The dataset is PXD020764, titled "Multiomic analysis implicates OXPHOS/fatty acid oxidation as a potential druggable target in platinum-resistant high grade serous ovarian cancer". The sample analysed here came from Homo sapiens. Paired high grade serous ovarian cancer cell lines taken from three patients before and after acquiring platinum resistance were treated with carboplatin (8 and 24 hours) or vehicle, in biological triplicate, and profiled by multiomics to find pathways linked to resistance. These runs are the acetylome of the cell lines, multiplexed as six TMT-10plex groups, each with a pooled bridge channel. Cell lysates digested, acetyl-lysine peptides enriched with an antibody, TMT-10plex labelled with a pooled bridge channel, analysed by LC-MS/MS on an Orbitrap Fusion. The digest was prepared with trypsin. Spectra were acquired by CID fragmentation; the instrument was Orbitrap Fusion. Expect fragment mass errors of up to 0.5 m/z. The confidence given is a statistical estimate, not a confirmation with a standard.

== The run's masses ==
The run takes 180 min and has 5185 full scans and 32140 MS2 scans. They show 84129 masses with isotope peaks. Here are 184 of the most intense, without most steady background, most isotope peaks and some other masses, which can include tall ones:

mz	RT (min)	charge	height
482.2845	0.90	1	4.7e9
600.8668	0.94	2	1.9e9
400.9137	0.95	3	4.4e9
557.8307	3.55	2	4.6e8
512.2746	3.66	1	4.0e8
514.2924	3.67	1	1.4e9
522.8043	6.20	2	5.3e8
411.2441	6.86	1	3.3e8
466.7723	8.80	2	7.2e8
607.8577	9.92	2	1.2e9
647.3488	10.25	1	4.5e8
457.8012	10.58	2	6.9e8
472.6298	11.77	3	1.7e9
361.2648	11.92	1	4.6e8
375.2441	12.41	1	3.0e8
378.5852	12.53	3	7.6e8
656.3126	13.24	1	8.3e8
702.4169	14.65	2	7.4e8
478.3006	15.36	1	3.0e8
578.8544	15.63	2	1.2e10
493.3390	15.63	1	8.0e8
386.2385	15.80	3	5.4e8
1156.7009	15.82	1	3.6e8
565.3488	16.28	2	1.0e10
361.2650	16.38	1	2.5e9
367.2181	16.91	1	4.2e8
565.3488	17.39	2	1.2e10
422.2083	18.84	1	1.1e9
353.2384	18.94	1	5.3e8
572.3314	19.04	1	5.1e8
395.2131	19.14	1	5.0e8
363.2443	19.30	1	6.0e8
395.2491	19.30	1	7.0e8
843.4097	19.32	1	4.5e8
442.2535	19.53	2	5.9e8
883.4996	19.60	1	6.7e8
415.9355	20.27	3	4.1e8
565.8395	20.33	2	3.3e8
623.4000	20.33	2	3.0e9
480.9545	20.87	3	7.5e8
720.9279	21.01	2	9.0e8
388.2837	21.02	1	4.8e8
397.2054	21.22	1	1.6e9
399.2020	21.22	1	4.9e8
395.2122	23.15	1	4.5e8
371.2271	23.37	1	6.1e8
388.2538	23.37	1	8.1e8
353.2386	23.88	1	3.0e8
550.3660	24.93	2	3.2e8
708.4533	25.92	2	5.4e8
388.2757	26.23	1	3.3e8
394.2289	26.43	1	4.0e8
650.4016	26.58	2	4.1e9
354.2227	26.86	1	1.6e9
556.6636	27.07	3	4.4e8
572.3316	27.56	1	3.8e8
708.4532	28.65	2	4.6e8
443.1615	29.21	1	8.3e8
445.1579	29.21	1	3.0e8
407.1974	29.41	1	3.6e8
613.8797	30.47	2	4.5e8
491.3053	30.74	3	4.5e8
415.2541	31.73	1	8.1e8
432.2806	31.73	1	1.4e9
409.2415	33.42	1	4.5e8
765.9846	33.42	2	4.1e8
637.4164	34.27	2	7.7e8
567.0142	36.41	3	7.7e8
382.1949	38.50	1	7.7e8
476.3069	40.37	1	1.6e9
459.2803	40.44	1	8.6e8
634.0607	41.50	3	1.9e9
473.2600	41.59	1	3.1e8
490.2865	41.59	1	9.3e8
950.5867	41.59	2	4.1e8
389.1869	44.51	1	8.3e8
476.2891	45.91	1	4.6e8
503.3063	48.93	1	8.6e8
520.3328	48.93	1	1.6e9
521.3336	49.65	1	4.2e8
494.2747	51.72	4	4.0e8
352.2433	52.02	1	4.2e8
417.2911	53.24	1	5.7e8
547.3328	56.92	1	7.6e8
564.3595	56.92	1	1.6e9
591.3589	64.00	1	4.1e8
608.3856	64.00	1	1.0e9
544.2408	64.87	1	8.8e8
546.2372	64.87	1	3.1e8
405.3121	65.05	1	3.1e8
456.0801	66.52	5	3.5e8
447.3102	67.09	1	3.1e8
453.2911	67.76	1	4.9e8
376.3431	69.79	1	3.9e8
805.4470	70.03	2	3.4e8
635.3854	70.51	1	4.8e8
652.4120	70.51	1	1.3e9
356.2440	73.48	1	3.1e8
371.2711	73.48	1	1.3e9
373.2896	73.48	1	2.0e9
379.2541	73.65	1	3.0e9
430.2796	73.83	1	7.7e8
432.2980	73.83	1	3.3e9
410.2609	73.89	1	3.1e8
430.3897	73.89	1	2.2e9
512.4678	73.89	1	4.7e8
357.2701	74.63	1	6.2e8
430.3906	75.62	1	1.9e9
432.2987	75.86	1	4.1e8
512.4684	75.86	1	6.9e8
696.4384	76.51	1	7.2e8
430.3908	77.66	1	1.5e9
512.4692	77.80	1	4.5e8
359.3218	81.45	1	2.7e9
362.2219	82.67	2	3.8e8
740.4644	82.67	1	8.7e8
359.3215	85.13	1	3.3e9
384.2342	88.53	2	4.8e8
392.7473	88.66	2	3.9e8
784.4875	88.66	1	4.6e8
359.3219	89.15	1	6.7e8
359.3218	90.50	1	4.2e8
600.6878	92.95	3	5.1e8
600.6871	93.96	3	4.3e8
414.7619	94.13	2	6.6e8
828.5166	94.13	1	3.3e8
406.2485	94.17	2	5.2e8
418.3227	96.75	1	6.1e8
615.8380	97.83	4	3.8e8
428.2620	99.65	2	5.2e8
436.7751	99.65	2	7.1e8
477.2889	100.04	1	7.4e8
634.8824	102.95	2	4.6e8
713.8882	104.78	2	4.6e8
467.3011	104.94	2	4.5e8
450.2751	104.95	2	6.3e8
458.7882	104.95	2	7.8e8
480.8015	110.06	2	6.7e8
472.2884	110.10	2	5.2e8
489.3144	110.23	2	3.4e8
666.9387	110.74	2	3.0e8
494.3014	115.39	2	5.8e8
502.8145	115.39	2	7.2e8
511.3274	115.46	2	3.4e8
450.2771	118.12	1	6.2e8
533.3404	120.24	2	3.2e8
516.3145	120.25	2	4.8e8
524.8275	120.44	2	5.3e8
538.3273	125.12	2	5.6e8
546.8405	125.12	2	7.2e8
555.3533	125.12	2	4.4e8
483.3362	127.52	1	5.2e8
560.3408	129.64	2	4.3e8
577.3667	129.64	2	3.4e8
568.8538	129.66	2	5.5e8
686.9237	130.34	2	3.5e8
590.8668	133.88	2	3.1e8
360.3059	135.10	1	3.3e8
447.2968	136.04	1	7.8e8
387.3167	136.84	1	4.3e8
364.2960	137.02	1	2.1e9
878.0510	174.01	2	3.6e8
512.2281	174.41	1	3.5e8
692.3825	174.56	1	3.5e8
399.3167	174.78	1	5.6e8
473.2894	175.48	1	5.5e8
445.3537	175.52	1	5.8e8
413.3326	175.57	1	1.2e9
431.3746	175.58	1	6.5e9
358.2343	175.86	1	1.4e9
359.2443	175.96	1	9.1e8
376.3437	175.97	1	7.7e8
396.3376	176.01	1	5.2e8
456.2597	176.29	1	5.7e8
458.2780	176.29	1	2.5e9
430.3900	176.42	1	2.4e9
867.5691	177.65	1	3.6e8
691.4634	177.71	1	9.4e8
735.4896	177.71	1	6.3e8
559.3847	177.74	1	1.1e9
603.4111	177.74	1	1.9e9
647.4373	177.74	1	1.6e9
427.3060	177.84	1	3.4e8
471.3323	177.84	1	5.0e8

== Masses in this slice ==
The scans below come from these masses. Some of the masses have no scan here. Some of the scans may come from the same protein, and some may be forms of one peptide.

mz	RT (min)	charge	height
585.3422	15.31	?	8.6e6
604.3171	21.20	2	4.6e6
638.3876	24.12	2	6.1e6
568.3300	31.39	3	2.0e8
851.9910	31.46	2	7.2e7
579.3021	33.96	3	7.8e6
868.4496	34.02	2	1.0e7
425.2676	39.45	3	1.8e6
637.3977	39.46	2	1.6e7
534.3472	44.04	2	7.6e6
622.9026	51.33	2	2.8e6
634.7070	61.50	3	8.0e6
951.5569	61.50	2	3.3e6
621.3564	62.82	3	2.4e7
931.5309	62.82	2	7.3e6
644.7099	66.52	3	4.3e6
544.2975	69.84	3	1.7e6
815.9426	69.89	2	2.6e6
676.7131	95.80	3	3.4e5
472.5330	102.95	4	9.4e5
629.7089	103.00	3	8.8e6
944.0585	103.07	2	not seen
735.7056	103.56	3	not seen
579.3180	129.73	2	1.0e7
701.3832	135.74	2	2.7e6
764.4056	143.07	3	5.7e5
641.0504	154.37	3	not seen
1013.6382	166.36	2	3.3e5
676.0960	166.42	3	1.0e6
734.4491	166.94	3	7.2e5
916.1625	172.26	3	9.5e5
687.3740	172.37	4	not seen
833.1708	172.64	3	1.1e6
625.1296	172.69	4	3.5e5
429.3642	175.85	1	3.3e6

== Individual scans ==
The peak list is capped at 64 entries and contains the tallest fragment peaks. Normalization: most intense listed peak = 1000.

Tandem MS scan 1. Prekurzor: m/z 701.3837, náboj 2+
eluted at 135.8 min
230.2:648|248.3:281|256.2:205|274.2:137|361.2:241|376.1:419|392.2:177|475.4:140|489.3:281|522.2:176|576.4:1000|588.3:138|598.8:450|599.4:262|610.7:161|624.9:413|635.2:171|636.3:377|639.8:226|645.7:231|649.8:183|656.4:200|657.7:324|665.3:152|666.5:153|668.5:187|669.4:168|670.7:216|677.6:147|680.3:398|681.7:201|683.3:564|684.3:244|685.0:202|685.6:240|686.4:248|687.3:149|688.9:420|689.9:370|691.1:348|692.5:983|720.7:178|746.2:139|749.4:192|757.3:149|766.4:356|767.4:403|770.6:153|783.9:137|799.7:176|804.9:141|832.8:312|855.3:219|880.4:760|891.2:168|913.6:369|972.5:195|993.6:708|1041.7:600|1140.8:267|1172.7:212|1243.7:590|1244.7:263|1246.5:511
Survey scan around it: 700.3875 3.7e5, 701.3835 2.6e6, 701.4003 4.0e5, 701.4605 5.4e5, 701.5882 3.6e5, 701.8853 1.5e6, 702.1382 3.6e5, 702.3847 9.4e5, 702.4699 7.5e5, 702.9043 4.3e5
Peak annotations: parent-H2O++ = 692.5, b5 = 880.4, b6 = 993.6, y8 = 1041.7, b4 = 767.4, b3 = 636.3, y7 = 913.6, y6 = 766.4, b2 = 489.3, b7 = 1140.8, b1 = 361.2, b4-H2O or y6-NH3 = 749.4, y3-NH3 = 392.2, y4 = 522.2, y5 = 635.2
Assignment: (+229.16)-MQFMLLFSR (99%)

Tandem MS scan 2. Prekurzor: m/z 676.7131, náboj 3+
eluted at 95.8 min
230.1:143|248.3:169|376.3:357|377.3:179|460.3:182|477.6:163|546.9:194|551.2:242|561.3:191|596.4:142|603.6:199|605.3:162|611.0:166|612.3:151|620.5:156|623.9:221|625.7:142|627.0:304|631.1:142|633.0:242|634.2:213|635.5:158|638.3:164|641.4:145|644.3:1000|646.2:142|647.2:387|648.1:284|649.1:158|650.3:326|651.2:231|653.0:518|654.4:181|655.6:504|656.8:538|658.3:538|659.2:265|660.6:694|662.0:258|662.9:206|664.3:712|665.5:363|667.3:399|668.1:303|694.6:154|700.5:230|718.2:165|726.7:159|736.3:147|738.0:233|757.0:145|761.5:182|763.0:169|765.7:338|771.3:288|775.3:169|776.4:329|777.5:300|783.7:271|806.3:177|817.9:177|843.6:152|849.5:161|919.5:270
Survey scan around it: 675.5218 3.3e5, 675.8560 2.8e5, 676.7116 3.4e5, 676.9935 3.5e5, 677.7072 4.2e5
Peak annotations: no ion series assigned
Assignment: unidentified

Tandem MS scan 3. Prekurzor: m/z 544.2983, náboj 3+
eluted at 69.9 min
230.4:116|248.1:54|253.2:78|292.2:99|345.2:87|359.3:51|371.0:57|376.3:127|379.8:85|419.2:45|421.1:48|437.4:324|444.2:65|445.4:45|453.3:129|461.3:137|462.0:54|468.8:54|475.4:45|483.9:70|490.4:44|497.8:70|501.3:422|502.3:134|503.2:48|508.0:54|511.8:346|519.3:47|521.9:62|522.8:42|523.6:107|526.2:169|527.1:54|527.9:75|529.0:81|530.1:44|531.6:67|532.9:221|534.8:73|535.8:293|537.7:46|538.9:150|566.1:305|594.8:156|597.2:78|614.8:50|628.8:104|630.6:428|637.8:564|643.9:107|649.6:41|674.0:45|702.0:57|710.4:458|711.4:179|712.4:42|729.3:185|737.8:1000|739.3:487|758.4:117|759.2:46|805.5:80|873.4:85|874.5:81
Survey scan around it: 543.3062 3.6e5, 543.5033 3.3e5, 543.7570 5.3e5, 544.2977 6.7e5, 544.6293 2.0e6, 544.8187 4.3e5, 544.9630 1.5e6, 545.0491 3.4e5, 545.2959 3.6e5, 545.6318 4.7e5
Peak annotations: b4 = 710.4, y5 = 630.6, y4 = 501.3, b5++ = 437.4, b7++ = 566.1, b10++ = 729.3, b4 13C = 711.4, b8++ = 594.8, y7++ = 461.3, y4 13C = 502.3, y6 = 758.4, b9++ = 643.9, y2 = 345.2, y6++ = 379.8, b5 = 873.4, y3 = 444.2, y6 13C = 759.2
Assignment: (+229.16)-GFYIYQEGVK(+42.01)R (99%)

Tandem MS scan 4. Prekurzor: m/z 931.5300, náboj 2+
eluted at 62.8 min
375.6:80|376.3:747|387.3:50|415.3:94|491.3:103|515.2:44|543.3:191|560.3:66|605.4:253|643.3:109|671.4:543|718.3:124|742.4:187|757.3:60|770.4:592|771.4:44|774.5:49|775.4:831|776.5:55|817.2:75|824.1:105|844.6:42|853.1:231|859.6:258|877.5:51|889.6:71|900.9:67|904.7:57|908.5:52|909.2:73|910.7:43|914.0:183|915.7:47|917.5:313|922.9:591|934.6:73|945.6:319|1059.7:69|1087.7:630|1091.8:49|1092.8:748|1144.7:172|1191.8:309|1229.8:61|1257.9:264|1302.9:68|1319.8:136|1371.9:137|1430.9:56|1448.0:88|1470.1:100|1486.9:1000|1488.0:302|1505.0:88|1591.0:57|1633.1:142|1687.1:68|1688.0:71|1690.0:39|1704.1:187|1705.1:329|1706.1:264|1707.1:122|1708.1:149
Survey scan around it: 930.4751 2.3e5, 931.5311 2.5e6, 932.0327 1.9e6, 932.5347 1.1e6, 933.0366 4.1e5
Peak annotations: b11 = 1486.9, y5 = 775.4, y7 = 1092.8, y1 = 376.3, b7 = 1087.7, b5 = 770.4, parent-H2O++ = 922.9, b4 = 671.4, y6 = 945.6, b6 = 917.5, y8 = 1191.8, b11 13C = 1488.0, b9 = 1257.9, y3 = 605.4, b3 = 543.3, a5 = 742.4, b8 = 1144.7, b10 = 1371.9, y9 = 1319.8, y4 = 718.3, a4 = 643.3, y2 = 491.3, b2 = 415.3, y10 = 1448.0, a6 = 889.6, a7 = 1059.7, y9-NH3 = 1302.9, a9 = 1229.8, y10-NH3 = 1430.9, y5 13C = 776.5, a2 = 387.3, b5 13C = 771.4
Assignment: (+229.16)-GQQQVFK(+42.01)GLNDK(+229.16) (99%)

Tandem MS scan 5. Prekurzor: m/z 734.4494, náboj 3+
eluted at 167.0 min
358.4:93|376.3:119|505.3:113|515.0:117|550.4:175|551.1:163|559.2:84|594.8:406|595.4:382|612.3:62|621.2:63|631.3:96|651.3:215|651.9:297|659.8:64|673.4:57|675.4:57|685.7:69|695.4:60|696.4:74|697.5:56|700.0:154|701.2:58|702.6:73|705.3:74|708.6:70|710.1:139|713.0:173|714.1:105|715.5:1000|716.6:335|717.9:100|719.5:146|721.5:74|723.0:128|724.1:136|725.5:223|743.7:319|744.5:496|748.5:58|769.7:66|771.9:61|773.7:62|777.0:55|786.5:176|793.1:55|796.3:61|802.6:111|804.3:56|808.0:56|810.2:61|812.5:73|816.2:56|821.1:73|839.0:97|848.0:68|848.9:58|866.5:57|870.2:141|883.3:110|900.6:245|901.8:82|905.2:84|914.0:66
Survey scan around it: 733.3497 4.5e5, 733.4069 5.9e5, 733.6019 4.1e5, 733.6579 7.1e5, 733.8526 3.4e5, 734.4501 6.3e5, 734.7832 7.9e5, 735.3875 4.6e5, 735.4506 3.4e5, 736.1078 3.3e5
Peak annotations: y4 = 715.5, b10++ = 594.8, y4 13C = 716.6, b13++ = 743.7, b11++ = 651.9, y6 = 900.6, b5 = 725.5, y5 = 786.5, b9-H2O++ = 550.4, y1 = 376.3, b8-H2O++ = 515.0, y2 = 505.3, y4++ = 358.4, y6 13C = 901.8, b6 = 812.5, y11++ = 695.4
Assignment: (+229.16)-LVLGLSFSAALNAPIEK(+229.16) (99%)

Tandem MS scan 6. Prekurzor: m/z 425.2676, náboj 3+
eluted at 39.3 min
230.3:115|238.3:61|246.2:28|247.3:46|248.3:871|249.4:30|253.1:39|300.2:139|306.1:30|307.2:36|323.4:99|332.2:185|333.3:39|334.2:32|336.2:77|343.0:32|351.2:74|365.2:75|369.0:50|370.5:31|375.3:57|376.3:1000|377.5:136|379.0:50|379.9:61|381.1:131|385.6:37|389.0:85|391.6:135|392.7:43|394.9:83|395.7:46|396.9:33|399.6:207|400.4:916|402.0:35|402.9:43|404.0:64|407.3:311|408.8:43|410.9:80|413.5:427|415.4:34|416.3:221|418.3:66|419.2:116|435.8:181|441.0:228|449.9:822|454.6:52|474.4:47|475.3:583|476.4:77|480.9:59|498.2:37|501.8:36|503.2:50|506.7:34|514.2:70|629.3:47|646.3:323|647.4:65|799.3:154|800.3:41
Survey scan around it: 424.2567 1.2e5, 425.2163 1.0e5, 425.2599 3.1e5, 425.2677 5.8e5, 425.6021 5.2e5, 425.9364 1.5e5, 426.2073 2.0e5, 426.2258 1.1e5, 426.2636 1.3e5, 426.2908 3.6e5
Peak annotations: y1 = 376.3, b5++ or b2 = 400.4, b6++ = 449.9, y2 = 475.3, b6-H2O++ = 441.0, b5 = 799.3, y1 13C = 377.5, y4++ = 381.1, y3++ = 323.4, y2 13C = 476.4, b3 = 514.2, b4 = 629.3, b5 13C = 800.3
Assignment: (+229.16)-GLNDK(+42.01)VK(+229.16) (90%)

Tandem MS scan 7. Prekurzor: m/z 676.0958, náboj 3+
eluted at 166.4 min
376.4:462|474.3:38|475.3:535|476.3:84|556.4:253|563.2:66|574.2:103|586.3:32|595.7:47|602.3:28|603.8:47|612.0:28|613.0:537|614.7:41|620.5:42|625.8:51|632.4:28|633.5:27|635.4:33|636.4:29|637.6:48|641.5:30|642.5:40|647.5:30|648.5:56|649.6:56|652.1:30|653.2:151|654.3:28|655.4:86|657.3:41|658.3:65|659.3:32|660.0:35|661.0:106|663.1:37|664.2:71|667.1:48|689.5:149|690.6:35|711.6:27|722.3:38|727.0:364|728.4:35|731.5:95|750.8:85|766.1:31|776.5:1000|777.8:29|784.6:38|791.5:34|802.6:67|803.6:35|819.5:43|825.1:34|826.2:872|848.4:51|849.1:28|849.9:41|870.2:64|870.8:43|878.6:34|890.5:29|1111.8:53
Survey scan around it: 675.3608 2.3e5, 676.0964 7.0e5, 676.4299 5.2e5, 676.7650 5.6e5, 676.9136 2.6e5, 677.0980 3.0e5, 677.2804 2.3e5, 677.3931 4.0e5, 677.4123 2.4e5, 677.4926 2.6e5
Peak annotations: b12++ = 776.5, b13++ = 826.2, b9++ = 613.0, y2 = 475.3, y1 = 376.4, b11++ = 727.0, b8++ or y3-H2O = 556.4, y4 = 689.5, y3 = 574.2, b5 = 731.5, y2 13C = 476.3, y5 = 802.6, b3 = 563.2, y9++ = 648.5, b8 = 1111.8, y5 13C = 803.6, y4 13C = 690.6
Assignment: (+229.16)-GLYPAPLK(+42.01)IIDVVK(+229.16) (99%)

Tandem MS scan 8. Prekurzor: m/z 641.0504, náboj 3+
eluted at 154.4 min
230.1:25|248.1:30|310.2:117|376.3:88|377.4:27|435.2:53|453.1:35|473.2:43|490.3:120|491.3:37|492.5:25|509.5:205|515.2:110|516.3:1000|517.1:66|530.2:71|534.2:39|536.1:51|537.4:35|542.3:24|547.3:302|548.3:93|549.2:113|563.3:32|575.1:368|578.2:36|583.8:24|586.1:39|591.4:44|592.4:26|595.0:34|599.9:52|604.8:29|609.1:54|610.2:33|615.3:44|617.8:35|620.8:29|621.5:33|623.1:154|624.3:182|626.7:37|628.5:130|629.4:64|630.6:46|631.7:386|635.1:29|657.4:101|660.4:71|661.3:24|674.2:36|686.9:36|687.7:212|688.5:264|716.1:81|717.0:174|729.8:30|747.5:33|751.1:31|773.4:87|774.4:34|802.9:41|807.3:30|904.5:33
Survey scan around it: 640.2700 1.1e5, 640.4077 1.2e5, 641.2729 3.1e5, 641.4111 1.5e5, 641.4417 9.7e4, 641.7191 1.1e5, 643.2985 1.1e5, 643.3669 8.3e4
Peak annotations: b10++ = 631.7, b9++ = 575.1, y3 = 547.3, b11++ = 687.7, y7++ or b8++ = 509.5, y2 = 490.3, y3 13C = 548.3, y1 = 376.3, y5 or b13++ = 773.4, y4 = 660.4, y2 13C = 491.3, y1 13C = 377.4, y4 13C = 661.3
Assignment: (+229.16)-YGAANVVIMLIGNK(+229.16) (99%)

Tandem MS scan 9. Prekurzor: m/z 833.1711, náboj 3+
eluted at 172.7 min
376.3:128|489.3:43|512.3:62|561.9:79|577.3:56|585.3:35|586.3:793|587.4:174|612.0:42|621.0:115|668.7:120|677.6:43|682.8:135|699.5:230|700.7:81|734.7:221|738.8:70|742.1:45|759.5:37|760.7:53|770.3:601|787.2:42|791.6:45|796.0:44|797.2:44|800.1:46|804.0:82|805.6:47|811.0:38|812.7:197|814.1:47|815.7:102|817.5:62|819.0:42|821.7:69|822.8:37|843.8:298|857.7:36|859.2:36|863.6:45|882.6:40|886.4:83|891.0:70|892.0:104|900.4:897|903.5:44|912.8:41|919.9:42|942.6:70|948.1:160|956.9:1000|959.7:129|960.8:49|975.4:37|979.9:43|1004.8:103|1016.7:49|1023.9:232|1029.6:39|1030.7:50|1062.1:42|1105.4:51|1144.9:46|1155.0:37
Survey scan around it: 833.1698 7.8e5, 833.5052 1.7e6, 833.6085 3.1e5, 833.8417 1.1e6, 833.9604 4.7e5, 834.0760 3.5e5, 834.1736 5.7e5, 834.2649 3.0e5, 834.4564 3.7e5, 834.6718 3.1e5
Peak annotations: b15++ = 956.9, b14++ = 900.4, y3 = 586.3, b12++ = 770.3, b13++ = 843.8, y4 = 699.5, b11++ = 734.7, y5 = 812.7, y3 13C = 587.4, y6 = 959.7, y1 = 376.3, b9++ = 621.0, y14++ = 892.0, b6-NH3 = 886.4, y7 = 1030.7, y6 13C = 960.8, b7 = 1016.7, y8 = 1144.9, b6 = 903.5, b10++ = 677.6, y2 = 489.3, b3-NH3 = 585.3
Assignment: (+229.16)-LMQITSLHSLNAFLLPIK(+229.16) (99%)

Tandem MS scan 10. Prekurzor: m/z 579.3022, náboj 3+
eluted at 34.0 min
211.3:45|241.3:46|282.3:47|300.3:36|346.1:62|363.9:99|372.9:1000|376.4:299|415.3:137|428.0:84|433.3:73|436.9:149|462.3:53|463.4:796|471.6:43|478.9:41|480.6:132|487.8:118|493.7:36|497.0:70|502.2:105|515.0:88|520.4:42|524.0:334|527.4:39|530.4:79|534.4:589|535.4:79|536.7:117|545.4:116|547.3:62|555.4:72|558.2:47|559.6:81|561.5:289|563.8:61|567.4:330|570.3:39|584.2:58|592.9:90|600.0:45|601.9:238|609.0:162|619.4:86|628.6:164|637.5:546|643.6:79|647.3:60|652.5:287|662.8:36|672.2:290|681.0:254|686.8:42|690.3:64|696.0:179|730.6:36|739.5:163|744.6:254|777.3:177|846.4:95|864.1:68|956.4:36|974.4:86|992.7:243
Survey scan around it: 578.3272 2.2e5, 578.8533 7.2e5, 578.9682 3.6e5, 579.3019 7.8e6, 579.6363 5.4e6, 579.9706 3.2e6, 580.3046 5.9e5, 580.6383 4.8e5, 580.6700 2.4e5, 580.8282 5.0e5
Peak annotations: y5++ = 372.9, y2 = 463.4, y3 = 534.4, b12++ = 637.5, y8++ = 524.0, y1 = 376.4, y10++ = 652.5, y5 = 744.6, b13++ = 681.0, b9 = 992.7, b11++ = 601.9, y11++ = 696.0, b7 = 777.3, b12-H2O++ = 628.6, y12++ = 739.5, y9++ = 609.0, y6++ = 436.9, b4-H2O = 415.3, y7++ = 480.6, b10++ = 545.4, b5-H2O = 502.2, b8-H2O = 846.4, b11-H2O++ = 592.9, y8-H2O++ = 515.0, b9-H2O = 974.4, y3 13C = 535.4, b4 = 433.3, b9++ = 497.0, b6 = 690.3, b5 = 520.4
Assignment: (+42.01)-SESSSK(+42.01)SSQPLASK(+229.16) (99%)

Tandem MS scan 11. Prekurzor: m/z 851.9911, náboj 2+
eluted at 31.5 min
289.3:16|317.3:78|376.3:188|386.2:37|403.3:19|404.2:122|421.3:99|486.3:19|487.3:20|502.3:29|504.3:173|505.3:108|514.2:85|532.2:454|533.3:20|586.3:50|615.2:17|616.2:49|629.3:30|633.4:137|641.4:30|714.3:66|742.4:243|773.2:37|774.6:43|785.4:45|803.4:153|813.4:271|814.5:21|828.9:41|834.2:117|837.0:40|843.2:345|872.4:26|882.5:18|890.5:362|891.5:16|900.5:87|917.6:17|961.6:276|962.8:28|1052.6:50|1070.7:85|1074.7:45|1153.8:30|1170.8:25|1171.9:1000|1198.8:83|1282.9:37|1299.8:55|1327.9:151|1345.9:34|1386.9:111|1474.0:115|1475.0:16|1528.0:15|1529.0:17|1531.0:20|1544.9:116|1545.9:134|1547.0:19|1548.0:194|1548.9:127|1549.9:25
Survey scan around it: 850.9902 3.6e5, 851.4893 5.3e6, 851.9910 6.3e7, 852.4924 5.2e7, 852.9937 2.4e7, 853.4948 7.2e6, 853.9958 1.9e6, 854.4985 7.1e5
Peak annotations: y8 = 1171.9, b3 = 532.2, y5 = 890.5, parent-H2O++ = 843.2, y6 = 961.6, b6 = 813.4, b5 = 742.4, y1 = 376.3, a3 = 504.3, y4 = 803.4, b10 = 1327.9, y3 = 633.4, b2 = 404.2, y10 = 1386.9, y2 = 505.3, b7 = 900.5, b3-H2O = 514.2, b8 = 1070.7, b9 = 1198.8, b1 = 317.3, y8++ = 586.3, b8-H2O = 1052.6, y7 = 1074.7, b2-H2O = 386.2, y9-H2O++ = 641.4, b4 = 629.3, y8-H2O = 1153.8, y6 13C = 962.8, b6 13C = 814.5, y2-H2O = 487.3, b3 13C = 533.3, b7-H2O = 882.5, y5 13C = 891.5, a1 = 289.3
Assignment: (+229.16)-SSQPLASK(+42.01)QEK(+229.16) (99%)

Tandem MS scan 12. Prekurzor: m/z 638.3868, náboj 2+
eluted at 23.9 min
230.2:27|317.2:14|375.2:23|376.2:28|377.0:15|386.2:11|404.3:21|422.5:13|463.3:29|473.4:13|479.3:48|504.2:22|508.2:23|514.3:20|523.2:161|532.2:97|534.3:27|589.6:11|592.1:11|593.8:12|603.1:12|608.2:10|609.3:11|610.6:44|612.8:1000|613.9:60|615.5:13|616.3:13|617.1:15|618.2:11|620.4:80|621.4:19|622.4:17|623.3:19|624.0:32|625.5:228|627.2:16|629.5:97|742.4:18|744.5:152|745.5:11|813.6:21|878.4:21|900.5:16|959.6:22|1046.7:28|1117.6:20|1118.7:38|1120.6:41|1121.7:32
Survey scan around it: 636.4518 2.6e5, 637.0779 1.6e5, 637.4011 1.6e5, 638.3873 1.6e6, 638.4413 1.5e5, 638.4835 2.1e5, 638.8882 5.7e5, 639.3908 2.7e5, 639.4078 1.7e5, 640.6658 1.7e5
Against scan 11, this peptide measures about 427.21 Da lighter. Recurring here: that scan's b2, b3 and b6. Moved by the same mass: scan 11's y5 to 463.3 (y2 here), y6 to 534.3 (y3 here), y8 to 744.5 (y5 here), y10 to 959.6 (y7 here).
Peak annotations: y5 = 744.5, b3 = 532.2, y2 = 463.3, y3 = 534.3, a3 = 504.2, y7 = 959.6, b6 = 813.6, b2 = 404.3, y5 13C = 745.5
Assignment: (+229.16)-SSQPLASK(+229.16) (99%)

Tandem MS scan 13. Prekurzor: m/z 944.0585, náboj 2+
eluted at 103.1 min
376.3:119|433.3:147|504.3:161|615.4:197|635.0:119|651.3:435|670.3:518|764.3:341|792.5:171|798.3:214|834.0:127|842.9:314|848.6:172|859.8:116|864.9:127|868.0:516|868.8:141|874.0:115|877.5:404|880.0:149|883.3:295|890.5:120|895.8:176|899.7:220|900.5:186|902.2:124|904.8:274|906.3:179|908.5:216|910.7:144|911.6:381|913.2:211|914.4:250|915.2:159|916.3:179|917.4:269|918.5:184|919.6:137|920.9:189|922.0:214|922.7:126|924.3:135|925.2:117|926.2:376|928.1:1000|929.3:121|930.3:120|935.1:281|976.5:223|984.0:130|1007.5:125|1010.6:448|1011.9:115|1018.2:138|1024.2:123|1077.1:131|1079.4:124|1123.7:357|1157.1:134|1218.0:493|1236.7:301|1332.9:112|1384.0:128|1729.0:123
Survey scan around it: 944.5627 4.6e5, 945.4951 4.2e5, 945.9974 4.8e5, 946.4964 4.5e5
Peak annotations: b4 = 670.3, y9 = 1218.0, b7 = 1010.6, y4 = 651.3, y6 = 877.5, b6 = 911.6, b8 = 1123.7, y5 = 764.3, b9 = 1236.7, parent-H2O++ = 935.1, y7 = 976.5, b5 = 798.3, y3 = 504.3, y2 = 433.3, y1 = 376.3, y10 = 1332.9
Assignment: (+229.16)-SHTDQLVLIFAGK(+229.16) (99%)

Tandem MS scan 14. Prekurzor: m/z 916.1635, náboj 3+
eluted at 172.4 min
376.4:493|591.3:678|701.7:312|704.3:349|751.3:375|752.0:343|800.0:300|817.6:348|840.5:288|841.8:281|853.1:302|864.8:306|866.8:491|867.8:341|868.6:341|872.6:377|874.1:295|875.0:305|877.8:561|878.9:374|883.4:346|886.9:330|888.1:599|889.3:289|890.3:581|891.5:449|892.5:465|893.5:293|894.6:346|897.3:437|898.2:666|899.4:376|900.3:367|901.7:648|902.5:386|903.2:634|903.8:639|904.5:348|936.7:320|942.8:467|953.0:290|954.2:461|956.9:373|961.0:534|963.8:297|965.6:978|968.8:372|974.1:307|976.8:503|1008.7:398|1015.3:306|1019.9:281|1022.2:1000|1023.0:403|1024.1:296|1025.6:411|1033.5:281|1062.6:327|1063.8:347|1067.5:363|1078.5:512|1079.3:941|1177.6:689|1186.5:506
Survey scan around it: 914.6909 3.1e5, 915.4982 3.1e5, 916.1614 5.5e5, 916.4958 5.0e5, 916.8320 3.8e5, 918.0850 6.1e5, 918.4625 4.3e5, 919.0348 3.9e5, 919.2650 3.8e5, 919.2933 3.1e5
Peak annotations: b15++ = 1022.2, b14++ = 965.6, y3 = 591.3, b13++ = 901.7, b16++ = 1078.5, y1 = 376.4, b11++ = 751.3, y4 = 704.3, y5 = 817.6
Assignment: (+229.16)-NQHFDGFVVEVWNQLLSQK(+229.16) (90%)

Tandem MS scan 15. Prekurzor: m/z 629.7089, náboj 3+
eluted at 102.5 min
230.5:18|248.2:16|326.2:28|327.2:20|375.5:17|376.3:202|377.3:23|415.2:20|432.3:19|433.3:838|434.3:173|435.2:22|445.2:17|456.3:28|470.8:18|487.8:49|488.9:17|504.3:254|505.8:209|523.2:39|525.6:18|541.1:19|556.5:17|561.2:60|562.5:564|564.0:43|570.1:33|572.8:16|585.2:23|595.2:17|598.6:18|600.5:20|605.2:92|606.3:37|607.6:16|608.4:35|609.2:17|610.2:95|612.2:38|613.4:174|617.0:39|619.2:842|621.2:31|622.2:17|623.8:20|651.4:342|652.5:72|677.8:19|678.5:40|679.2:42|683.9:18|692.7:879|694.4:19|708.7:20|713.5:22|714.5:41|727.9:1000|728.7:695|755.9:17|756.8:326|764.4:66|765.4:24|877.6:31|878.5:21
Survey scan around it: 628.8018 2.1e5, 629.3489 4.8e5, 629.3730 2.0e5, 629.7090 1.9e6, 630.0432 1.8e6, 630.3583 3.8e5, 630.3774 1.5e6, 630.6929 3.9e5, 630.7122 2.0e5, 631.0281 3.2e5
Same neutral mass as scan 13, at another charge. Shared peaks include that scan's y1, y2, y3, y4, y5 and y6.
Peak annotations: b11++ = 727.9, b10++ = 692.7, b9++ = 619.2, y2 = 433.3, b8++ = 562.5, y4 = 651.4, b12++ = 756.8, y3 = 504.3, b7++ = 505.8, y1 = 376.3, y2 13C = 434.3, b9-H2O++ or b9-NH3++ = 610.2, y4 13C = 652.5, y5 = 764.4, y6 = 877.6, b6++ = 456.3, y4++ = 326.2, y5 13C = 765.4, y1 13C = 377.3, y6 13C = 878.5
Assignment: (+229.16)-SHTDQLVLIFAGK(+229.16) (99%)

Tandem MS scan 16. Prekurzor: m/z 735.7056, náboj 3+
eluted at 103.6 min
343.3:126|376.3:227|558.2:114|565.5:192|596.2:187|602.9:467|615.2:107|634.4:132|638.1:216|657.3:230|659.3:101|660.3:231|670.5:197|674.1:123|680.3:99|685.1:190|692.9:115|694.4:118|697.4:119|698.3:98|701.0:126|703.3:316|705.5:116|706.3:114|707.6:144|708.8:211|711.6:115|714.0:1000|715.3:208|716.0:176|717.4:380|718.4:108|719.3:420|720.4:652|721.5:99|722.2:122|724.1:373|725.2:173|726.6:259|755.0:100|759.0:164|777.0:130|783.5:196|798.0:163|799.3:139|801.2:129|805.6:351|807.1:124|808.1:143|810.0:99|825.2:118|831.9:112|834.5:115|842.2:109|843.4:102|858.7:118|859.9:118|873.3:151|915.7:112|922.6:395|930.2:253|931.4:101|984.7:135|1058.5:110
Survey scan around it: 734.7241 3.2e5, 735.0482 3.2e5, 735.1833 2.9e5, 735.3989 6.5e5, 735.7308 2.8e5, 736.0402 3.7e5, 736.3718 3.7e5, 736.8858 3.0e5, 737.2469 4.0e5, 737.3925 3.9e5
Peak annotations: b10++ = 602.9, b13++ = 724.1, b14++ = 805.6, y8 = 930.2, b4 = 670.5, b5 = 783.5, y5 = 596.2, y7 = 873.3, b8 = 984.7, b1 = 343.3, y10 = 1058.5
Assignment: (+229.16)-ITLIIGGSYGAGNYGM(+15.99)C(+57.02)GR (99%)

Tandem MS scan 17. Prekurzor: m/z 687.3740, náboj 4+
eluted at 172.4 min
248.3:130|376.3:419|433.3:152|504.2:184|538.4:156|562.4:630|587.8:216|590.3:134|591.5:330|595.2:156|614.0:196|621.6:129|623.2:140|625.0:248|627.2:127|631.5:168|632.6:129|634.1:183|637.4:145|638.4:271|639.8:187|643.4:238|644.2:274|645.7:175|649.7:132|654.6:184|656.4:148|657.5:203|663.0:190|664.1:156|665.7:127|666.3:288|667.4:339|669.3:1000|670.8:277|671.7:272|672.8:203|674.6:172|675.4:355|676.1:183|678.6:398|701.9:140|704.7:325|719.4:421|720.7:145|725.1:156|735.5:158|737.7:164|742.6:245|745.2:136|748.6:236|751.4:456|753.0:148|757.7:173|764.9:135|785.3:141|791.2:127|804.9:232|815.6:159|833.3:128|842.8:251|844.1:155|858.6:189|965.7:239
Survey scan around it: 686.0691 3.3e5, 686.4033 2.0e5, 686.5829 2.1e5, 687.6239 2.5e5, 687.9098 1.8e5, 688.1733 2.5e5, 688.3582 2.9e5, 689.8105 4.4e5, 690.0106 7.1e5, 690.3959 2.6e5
Same neutral mass as scan 14, at another charge and at about the same time. The peaks in common include that scan's b11++, b14++, y1, y3 and y4.
Peak annotations: b11++ = 751.4, y1 = 376.3, y3 = 591.5, y4 = 704.7, b14++ = 965.7, y10++ = 737.7, b7++ = 538.4, b9++ = 637.4
Assignment: (+229.16)-NQHFDGFVVEVWNQLLSQK(+229.16) (99%)

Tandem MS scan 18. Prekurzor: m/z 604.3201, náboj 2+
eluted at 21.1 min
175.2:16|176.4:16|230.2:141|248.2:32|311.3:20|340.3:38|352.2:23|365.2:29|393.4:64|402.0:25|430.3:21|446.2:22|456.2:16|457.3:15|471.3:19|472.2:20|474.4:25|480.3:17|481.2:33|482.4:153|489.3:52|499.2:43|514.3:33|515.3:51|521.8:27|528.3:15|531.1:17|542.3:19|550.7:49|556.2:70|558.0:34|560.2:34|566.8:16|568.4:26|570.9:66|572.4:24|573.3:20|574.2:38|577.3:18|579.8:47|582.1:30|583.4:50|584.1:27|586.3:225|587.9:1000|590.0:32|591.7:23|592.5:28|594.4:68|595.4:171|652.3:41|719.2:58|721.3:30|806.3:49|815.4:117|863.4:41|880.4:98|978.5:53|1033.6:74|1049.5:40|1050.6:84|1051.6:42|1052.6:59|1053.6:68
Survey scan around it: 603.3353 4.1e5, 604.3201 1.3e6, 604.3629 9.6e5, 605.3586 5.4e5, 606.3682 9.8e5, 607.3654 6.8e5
Peak annotations: parent-H2O++ = 595.4, y6 = 815.4, b6 = 1033.6, b2 = 556.2, b1 = 393.4, y4 = 489.3, b4 = 806.3, y5 = 652.3, b5 = 863.4, a1 = 365.2, y4-NH3 = 472.2, y4-H2O = 471.3, y1 = 175.2, a2 = 528.3
Assignment: (+229.16)-YYYSGK(+42.01)R (99%)

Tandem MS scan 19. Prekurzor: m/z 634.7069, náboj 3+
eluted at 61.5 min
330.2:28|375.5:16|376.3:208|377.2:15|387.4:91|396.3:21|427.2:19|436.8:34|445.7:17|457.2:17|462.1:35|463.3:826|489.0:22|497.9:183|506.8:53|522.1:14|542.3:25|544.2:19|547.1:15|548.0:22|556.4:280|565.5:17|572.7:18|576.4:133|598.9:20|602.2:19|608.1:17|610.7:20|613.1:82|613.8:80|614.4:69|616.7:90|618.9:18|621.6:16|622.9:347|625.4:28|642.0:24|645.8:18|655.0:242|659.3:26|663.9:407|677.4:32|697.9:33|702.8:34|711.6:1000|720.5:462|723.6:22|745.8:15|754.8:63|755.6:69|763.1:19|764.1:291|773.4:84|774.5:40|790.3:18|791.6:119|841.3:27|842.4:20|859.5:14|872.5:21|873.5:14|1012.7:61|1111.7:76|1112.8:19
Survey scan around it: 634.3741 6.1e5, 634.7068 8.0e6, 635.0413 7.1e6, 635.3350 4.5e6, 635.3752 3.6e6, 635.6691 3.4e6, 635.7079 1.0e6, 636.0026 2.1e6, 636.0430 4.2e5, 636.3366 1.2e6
Peak annotations: b11-H2O++ = 711.6, y2 = 463.3, b11++ = 720.5, b10++ = 663.9, b12++ = 764.1, b8++ = 556.4, b10-H2O++ = 655.0, y1 = 376.3, b7-H2O++ = 497.9, y3 = 576.4, y5 = 791.6, b9++ = 613.8, b8 = 1111.7, b5 = 755.6, b7 = 1012.7, b7++ = 506.8, y4 = 677.4, y11++ = 723.6, b8 13C = 1112.8, y1 13C = 377.2
Assignment: (+229.16)-INSPNSK(+42.01)VNTLSK(+229.16) (99%)

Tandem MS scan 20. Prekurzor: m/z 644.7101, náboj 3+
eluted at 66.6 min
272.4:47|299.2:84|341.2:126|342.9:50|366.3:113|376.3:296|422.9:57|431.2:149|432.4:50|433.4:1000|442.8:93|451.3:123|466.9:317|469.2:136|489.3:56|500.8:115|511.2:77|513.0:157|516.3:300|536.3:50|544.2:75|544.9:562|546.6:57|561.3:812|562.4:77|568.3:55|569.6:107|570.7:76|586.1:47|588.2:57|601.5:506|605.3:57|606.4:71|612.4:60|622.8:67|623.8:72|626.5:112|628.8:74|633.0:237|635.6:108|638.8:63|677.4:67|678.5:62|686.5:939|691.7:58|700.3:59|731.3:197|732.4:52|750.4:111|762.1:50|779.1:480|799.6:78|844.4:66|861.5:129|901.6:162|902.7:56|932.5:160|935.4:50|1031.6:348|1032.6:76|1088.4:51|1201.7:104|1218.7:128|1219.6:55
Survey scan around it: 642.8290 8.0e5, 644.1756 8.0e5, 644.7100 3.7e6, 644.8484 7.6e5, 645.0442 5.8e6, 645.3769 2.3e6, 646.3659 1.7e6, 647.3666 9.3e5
Peak annotations: y2 = 433.4, b12++ = 686.5, y3 = 561.3, b10++ = 544.9, b11++ = 601.5, b14++ = 779.1, b9 = 1031.6, b8++ = 466.9, b9++ = 516.3, y1 = 376.3, y4 = 731.3, y6 = 901.6, b8 = 932.5, b7++ = 431.2, b7 = 861.5, y6++ = 451.3, y7++ = 500.8, y4++ = 366.3, b13++ = 750.4, b11 = 1201.7, y3 13C = 562.4, b9 13C = 1032.6, b12-H2O++ = 677.4, y6 13C = 902.7, y4 13C = 732.4, y9++ = 586.1
Assignment: (+229.16)-DTSASAVAVGLK(+42.01)QGK(+229.16) (99%)

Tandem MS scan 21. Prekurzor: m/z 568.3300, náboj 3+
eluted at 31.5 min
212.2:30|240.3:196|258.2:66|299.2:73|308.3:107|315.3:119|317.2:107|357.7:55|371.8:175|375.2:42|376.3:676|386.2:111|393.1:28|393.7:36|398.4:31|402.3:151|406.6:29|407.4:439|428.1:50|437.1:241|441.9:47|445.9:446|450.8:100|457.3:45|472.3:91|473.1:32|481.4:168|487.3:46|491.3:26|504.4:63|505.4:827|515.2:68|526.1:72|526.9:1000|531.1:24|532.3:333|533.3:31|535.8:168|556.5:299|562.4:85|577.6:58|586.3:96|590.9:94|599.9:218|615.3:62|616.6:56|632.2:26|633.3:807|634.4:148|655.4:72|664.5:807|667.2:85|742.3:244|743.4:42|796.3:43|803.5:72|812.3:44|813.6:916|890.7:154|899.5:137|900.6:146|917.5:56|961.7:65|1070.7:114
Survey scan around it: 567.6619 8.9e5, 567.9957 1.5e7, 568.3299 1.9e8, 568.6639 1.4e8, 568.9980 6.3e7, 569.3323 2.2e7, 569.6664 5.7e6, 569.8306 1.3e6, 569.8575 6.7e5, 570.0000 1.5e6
The same neutral mass as scan 11, in a different charge state and at about the same time. Shared peaks include scan 11's b8, y1, y2, y3, y4, y5, y6 and y8++.
Peak annotations: b8-H2O++ = 526.9, b6 = 813.6, y2 = 505.4, y3 = 633.3, b10++ = 664.5, y1 = 376.3, y5++ = 445.9, b6++ = 407.4, b3 = 532.3, b5 = 742.3, b9++ = 599.9, b5++ = 371.8, y6++ = 481.4, b8++ = 535.8, y5 = 890.7, y4++ = 402.3, y3 13C = 634.4, b7 = 900.6, b4++ or y6-H2O+++ = 315.3, b8 = 1070.7, b2-H2O = 386.2, b1 = 317.2, b7++ = 450.8, y8++ = 586.3, b9-H2O++ = 590.9, y6-H2O++ = 472.3, parent-H2O+++ = 562.4, y4 = 803.5, y6 = 961.7, a3 = 504.4, b7-H2O++ = 441.9, y2-H2O = 487.3, b5 13C = 743.4, b3 13C = 533.3, b6-H2O++ = 398.4
Assignment: (+229.16)-SSQPLASK(+42.01)QEK(+229.16) (99%)

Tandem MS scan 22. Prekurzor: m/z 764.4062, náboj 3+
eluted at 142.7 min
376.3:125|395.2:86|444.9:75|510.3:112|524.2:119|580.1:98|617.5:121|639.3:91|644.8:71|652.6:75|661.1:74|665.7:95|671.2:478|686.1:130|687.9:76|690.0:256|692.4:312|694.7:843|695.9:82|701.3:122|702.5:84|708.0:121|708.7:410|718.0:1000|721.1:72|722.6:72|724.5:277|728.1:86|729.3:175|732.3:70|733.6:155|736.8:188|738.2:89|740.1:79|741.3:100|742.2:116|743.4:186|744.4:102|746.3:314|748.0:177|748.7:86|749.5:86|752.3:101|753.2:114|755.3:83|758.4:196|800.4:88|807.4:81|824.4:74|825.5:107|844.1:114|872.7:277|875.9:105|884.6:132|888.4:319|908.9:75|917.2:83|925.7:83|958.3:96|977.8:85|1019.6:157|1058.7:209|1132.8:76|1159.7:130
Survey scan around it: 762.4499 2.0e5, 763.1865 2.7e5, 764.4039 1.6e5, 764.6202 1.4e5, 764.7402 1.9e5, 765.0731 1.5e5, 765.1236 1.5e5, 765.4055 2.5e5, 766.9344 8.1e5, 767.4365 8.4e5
Peak annotations: b6 = 888.4, b4 = 692.4, y7 = 1058.7, y5 = 758.4, b7 = 1019.6, b13++ = 884.6, y8 = 1159.7, b9++ = 617.5, y3 = 524.2, y11++ = 752.3, y12++ = 800.4, b14++ = 977.8, b8 = 1132.8, b6++ = 444.9
Assignment: (+229.16)-SLYVPVMITWNPHWYR (99%)

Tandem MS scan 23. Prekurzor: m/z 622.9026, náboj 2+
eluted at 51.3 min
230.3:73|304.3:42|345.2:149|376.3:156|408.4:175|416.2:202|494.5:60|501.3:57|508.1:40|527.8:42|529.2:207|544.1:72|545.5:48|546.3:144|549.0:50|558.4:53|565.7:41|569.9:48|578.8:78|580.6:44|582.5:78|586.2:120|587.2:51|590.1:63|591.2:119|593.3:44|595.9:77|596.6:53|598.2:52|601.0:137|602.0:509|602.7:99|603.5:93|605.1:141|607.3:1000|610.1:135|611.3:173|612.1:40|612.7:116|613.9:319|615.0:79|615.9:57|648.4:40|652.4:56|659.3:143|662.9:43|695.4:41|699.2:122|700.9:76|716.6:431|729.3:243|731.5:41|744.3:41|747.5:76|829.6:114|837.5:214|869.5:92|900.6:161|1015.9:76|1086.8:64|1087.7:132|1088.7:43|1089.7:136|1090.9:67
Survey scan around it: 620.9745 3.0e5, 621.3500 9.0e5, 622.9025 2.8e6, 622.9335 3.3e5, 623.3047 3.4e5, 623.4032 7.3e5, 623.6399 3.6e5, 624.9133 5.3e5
Peak annotations: y4 = 716.6, parent-H2O++ = 613.9, b3 = 529.2, b2 = 416.2, y6 = 900.6, y1 = 376.3, b1 = 345.2, y2 = 546.3, y3 = 659.3, b5 = 699.2, b4 = 586.2, y5 = 829.6, b6 = 869.5, a3 = 501.3, b4 13C = 587.2
Assignment: (+229.16)-DAIGIK(+42.01)K(+229.16) (99%)

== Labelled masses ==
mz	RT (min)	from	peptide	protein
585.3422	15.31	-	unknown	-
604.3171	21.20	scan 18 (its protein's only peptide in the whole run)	(+229.16)-YYYSGK(+42.01)R	PHF8 (rests on one peptide)
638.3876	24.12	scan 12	(+229.16)-SSQPLASK(+229.16)	HMGA1
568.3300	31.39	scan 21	(+229.16)-SSQPLASK(+42.01)QEK(+229.16)	HMGA1
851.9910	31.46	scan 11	(+229.16)-SSQPLASK(+42.01)QEK(+229.16)	HMGA1
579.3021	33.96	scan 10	(+42.01)-SESSSK(+42.01)SSQPLASK(+229.16)	HMGA1
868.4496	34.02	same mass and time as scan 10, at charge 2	(+42.01)-SESSSK(+42.01)SSQPLASK(+229.16)	HMGA1
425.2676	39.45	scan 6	(+229.16)-GLNDK(+42.01)VK(+229.16)	HADHA
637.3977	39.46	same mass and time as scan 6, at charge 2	(+229.16)-GLNDK(+42.01)VK(+229.16)	HADHA
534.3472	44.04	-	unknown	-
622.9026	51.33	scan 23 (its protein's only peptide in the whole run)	(+229.16)-DAIGIK(+42.01)K(+229.16)	VEZF1 (rests on one peptide)
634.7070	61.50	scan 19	(+229.16)-INSPNSK(+42.01)VNTLSK(+229.16)	HADHA
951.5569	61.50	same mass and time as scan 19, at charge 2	(+229.16)-INSPNSK(+42.01)VNTLSK(+229.16)	HADHA
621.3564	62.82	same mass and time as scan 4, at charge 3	(+229.16)-GQQQVFK(+42.01)GLNDK(+229.16)	HADHA
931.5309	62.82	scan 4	(+229.16)-GQQQVFK(+42.01)GLNDK(+229.16)	HADHA
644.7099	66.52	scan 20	(+229.16)-DTSASAVAVGLK(+42.01)QGK(+229.16)	HADHA
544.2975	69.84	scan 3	(+229.16)-GFYIYQEGVK(+42.01)R	HADHA
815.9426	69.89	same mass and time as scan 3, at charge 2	(+229.16)-GFYIYQEGVK(+42.01)R	HADHA
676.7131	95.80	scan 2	unknown	-
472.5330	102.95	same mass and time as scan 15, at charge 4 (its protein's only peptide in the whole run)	(+229.16)-SHTDQLVLIFAGK(+229.16)	UBQLN1 (rests on one peptide)
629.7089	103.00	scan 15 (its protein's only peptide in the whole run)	(+229.16)-SHTDQLVLIFAGK(+229.16)	UBQLN1 (rests on one peptide)
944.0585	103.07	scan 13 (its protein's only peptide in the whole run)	(+229.16)-SHTDQLVLIFAGK(+229.16)	UBQLN1 (rests on one peptide)
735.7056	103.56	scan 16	(+229.16)-ITLIIGGSYGAGNYGM(+15.99)C(+57.02)GR	MCCC2
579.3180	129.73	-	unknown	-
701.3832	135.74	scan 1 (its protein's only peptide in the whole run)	(+229.16)-MQFMLLFSR	AP1S2 (rests on one peptide)
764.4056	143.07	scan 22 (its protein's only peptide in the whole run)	(+229.16)-SLYVPVMITWNPHWYR	PEG10 (rests on one peptide)
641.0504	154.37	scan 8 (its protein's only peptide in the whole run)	(+229.16)-YGAANVVIMLIGNK(+229.16)	RAB19 (rests on one peptide)
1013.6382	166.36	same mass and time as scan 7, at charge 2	(+229.16)-GLYPAPLK(+42.01)IIDVVK(+229.16)	HADHA
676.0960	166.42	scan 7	(+229.16)-GLYPAPLK(+42.01)IIDVVK(+229.16)	HADHA
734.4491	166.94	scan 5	(+229.16)-LVLGLSFSAALNAPIEK(+229.16)	MCCC2
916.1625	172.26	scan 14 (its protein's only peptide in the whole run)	(+229.16)-NQHFDGFVVEVWNQLLSQK(+229.16)	CHID1 (rests on one peptide)
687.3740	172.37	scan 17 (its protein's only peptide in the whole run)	(+229.16)-NQHFDGFVVEVWNQLLSQK(+229.16)	CHID1 (rests on one peptide)
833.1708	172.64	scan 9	(+229.16)-LMQITSLHSLNAFLLPIK(+229.16)	GMPS
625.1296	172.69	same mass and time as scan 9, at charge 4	(+229.16)-LMQITSLHSLNAFLLPIK(+229.16)	GMPS
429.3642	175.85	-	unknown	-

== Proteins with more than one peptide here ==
- Scans 3, 4, 6, 7, 19 and 20: 6 peptides of Trifunctional enzyme subunit alpha, mitochondrial (HADHA, P40939). These scans cover residues 54-66, 296-309, 400-413, 520-534 and 635-645 of its 763 residues.
- Scans 5 and 16: 2 peptides of Methylcrotonoyl-CoA carboxylase beta chain, mitochondrial (MCCC2, Q9HCC0). These scans cover residues 437-455 and 539-555 of its 563 residues.
- Scans 10, 11, 12 and 21: 3 peptides of High mobility group protein HMG-I/HMG-Y (HMGA1, P17096). These scans cover residues 2-18 of its 107 residues.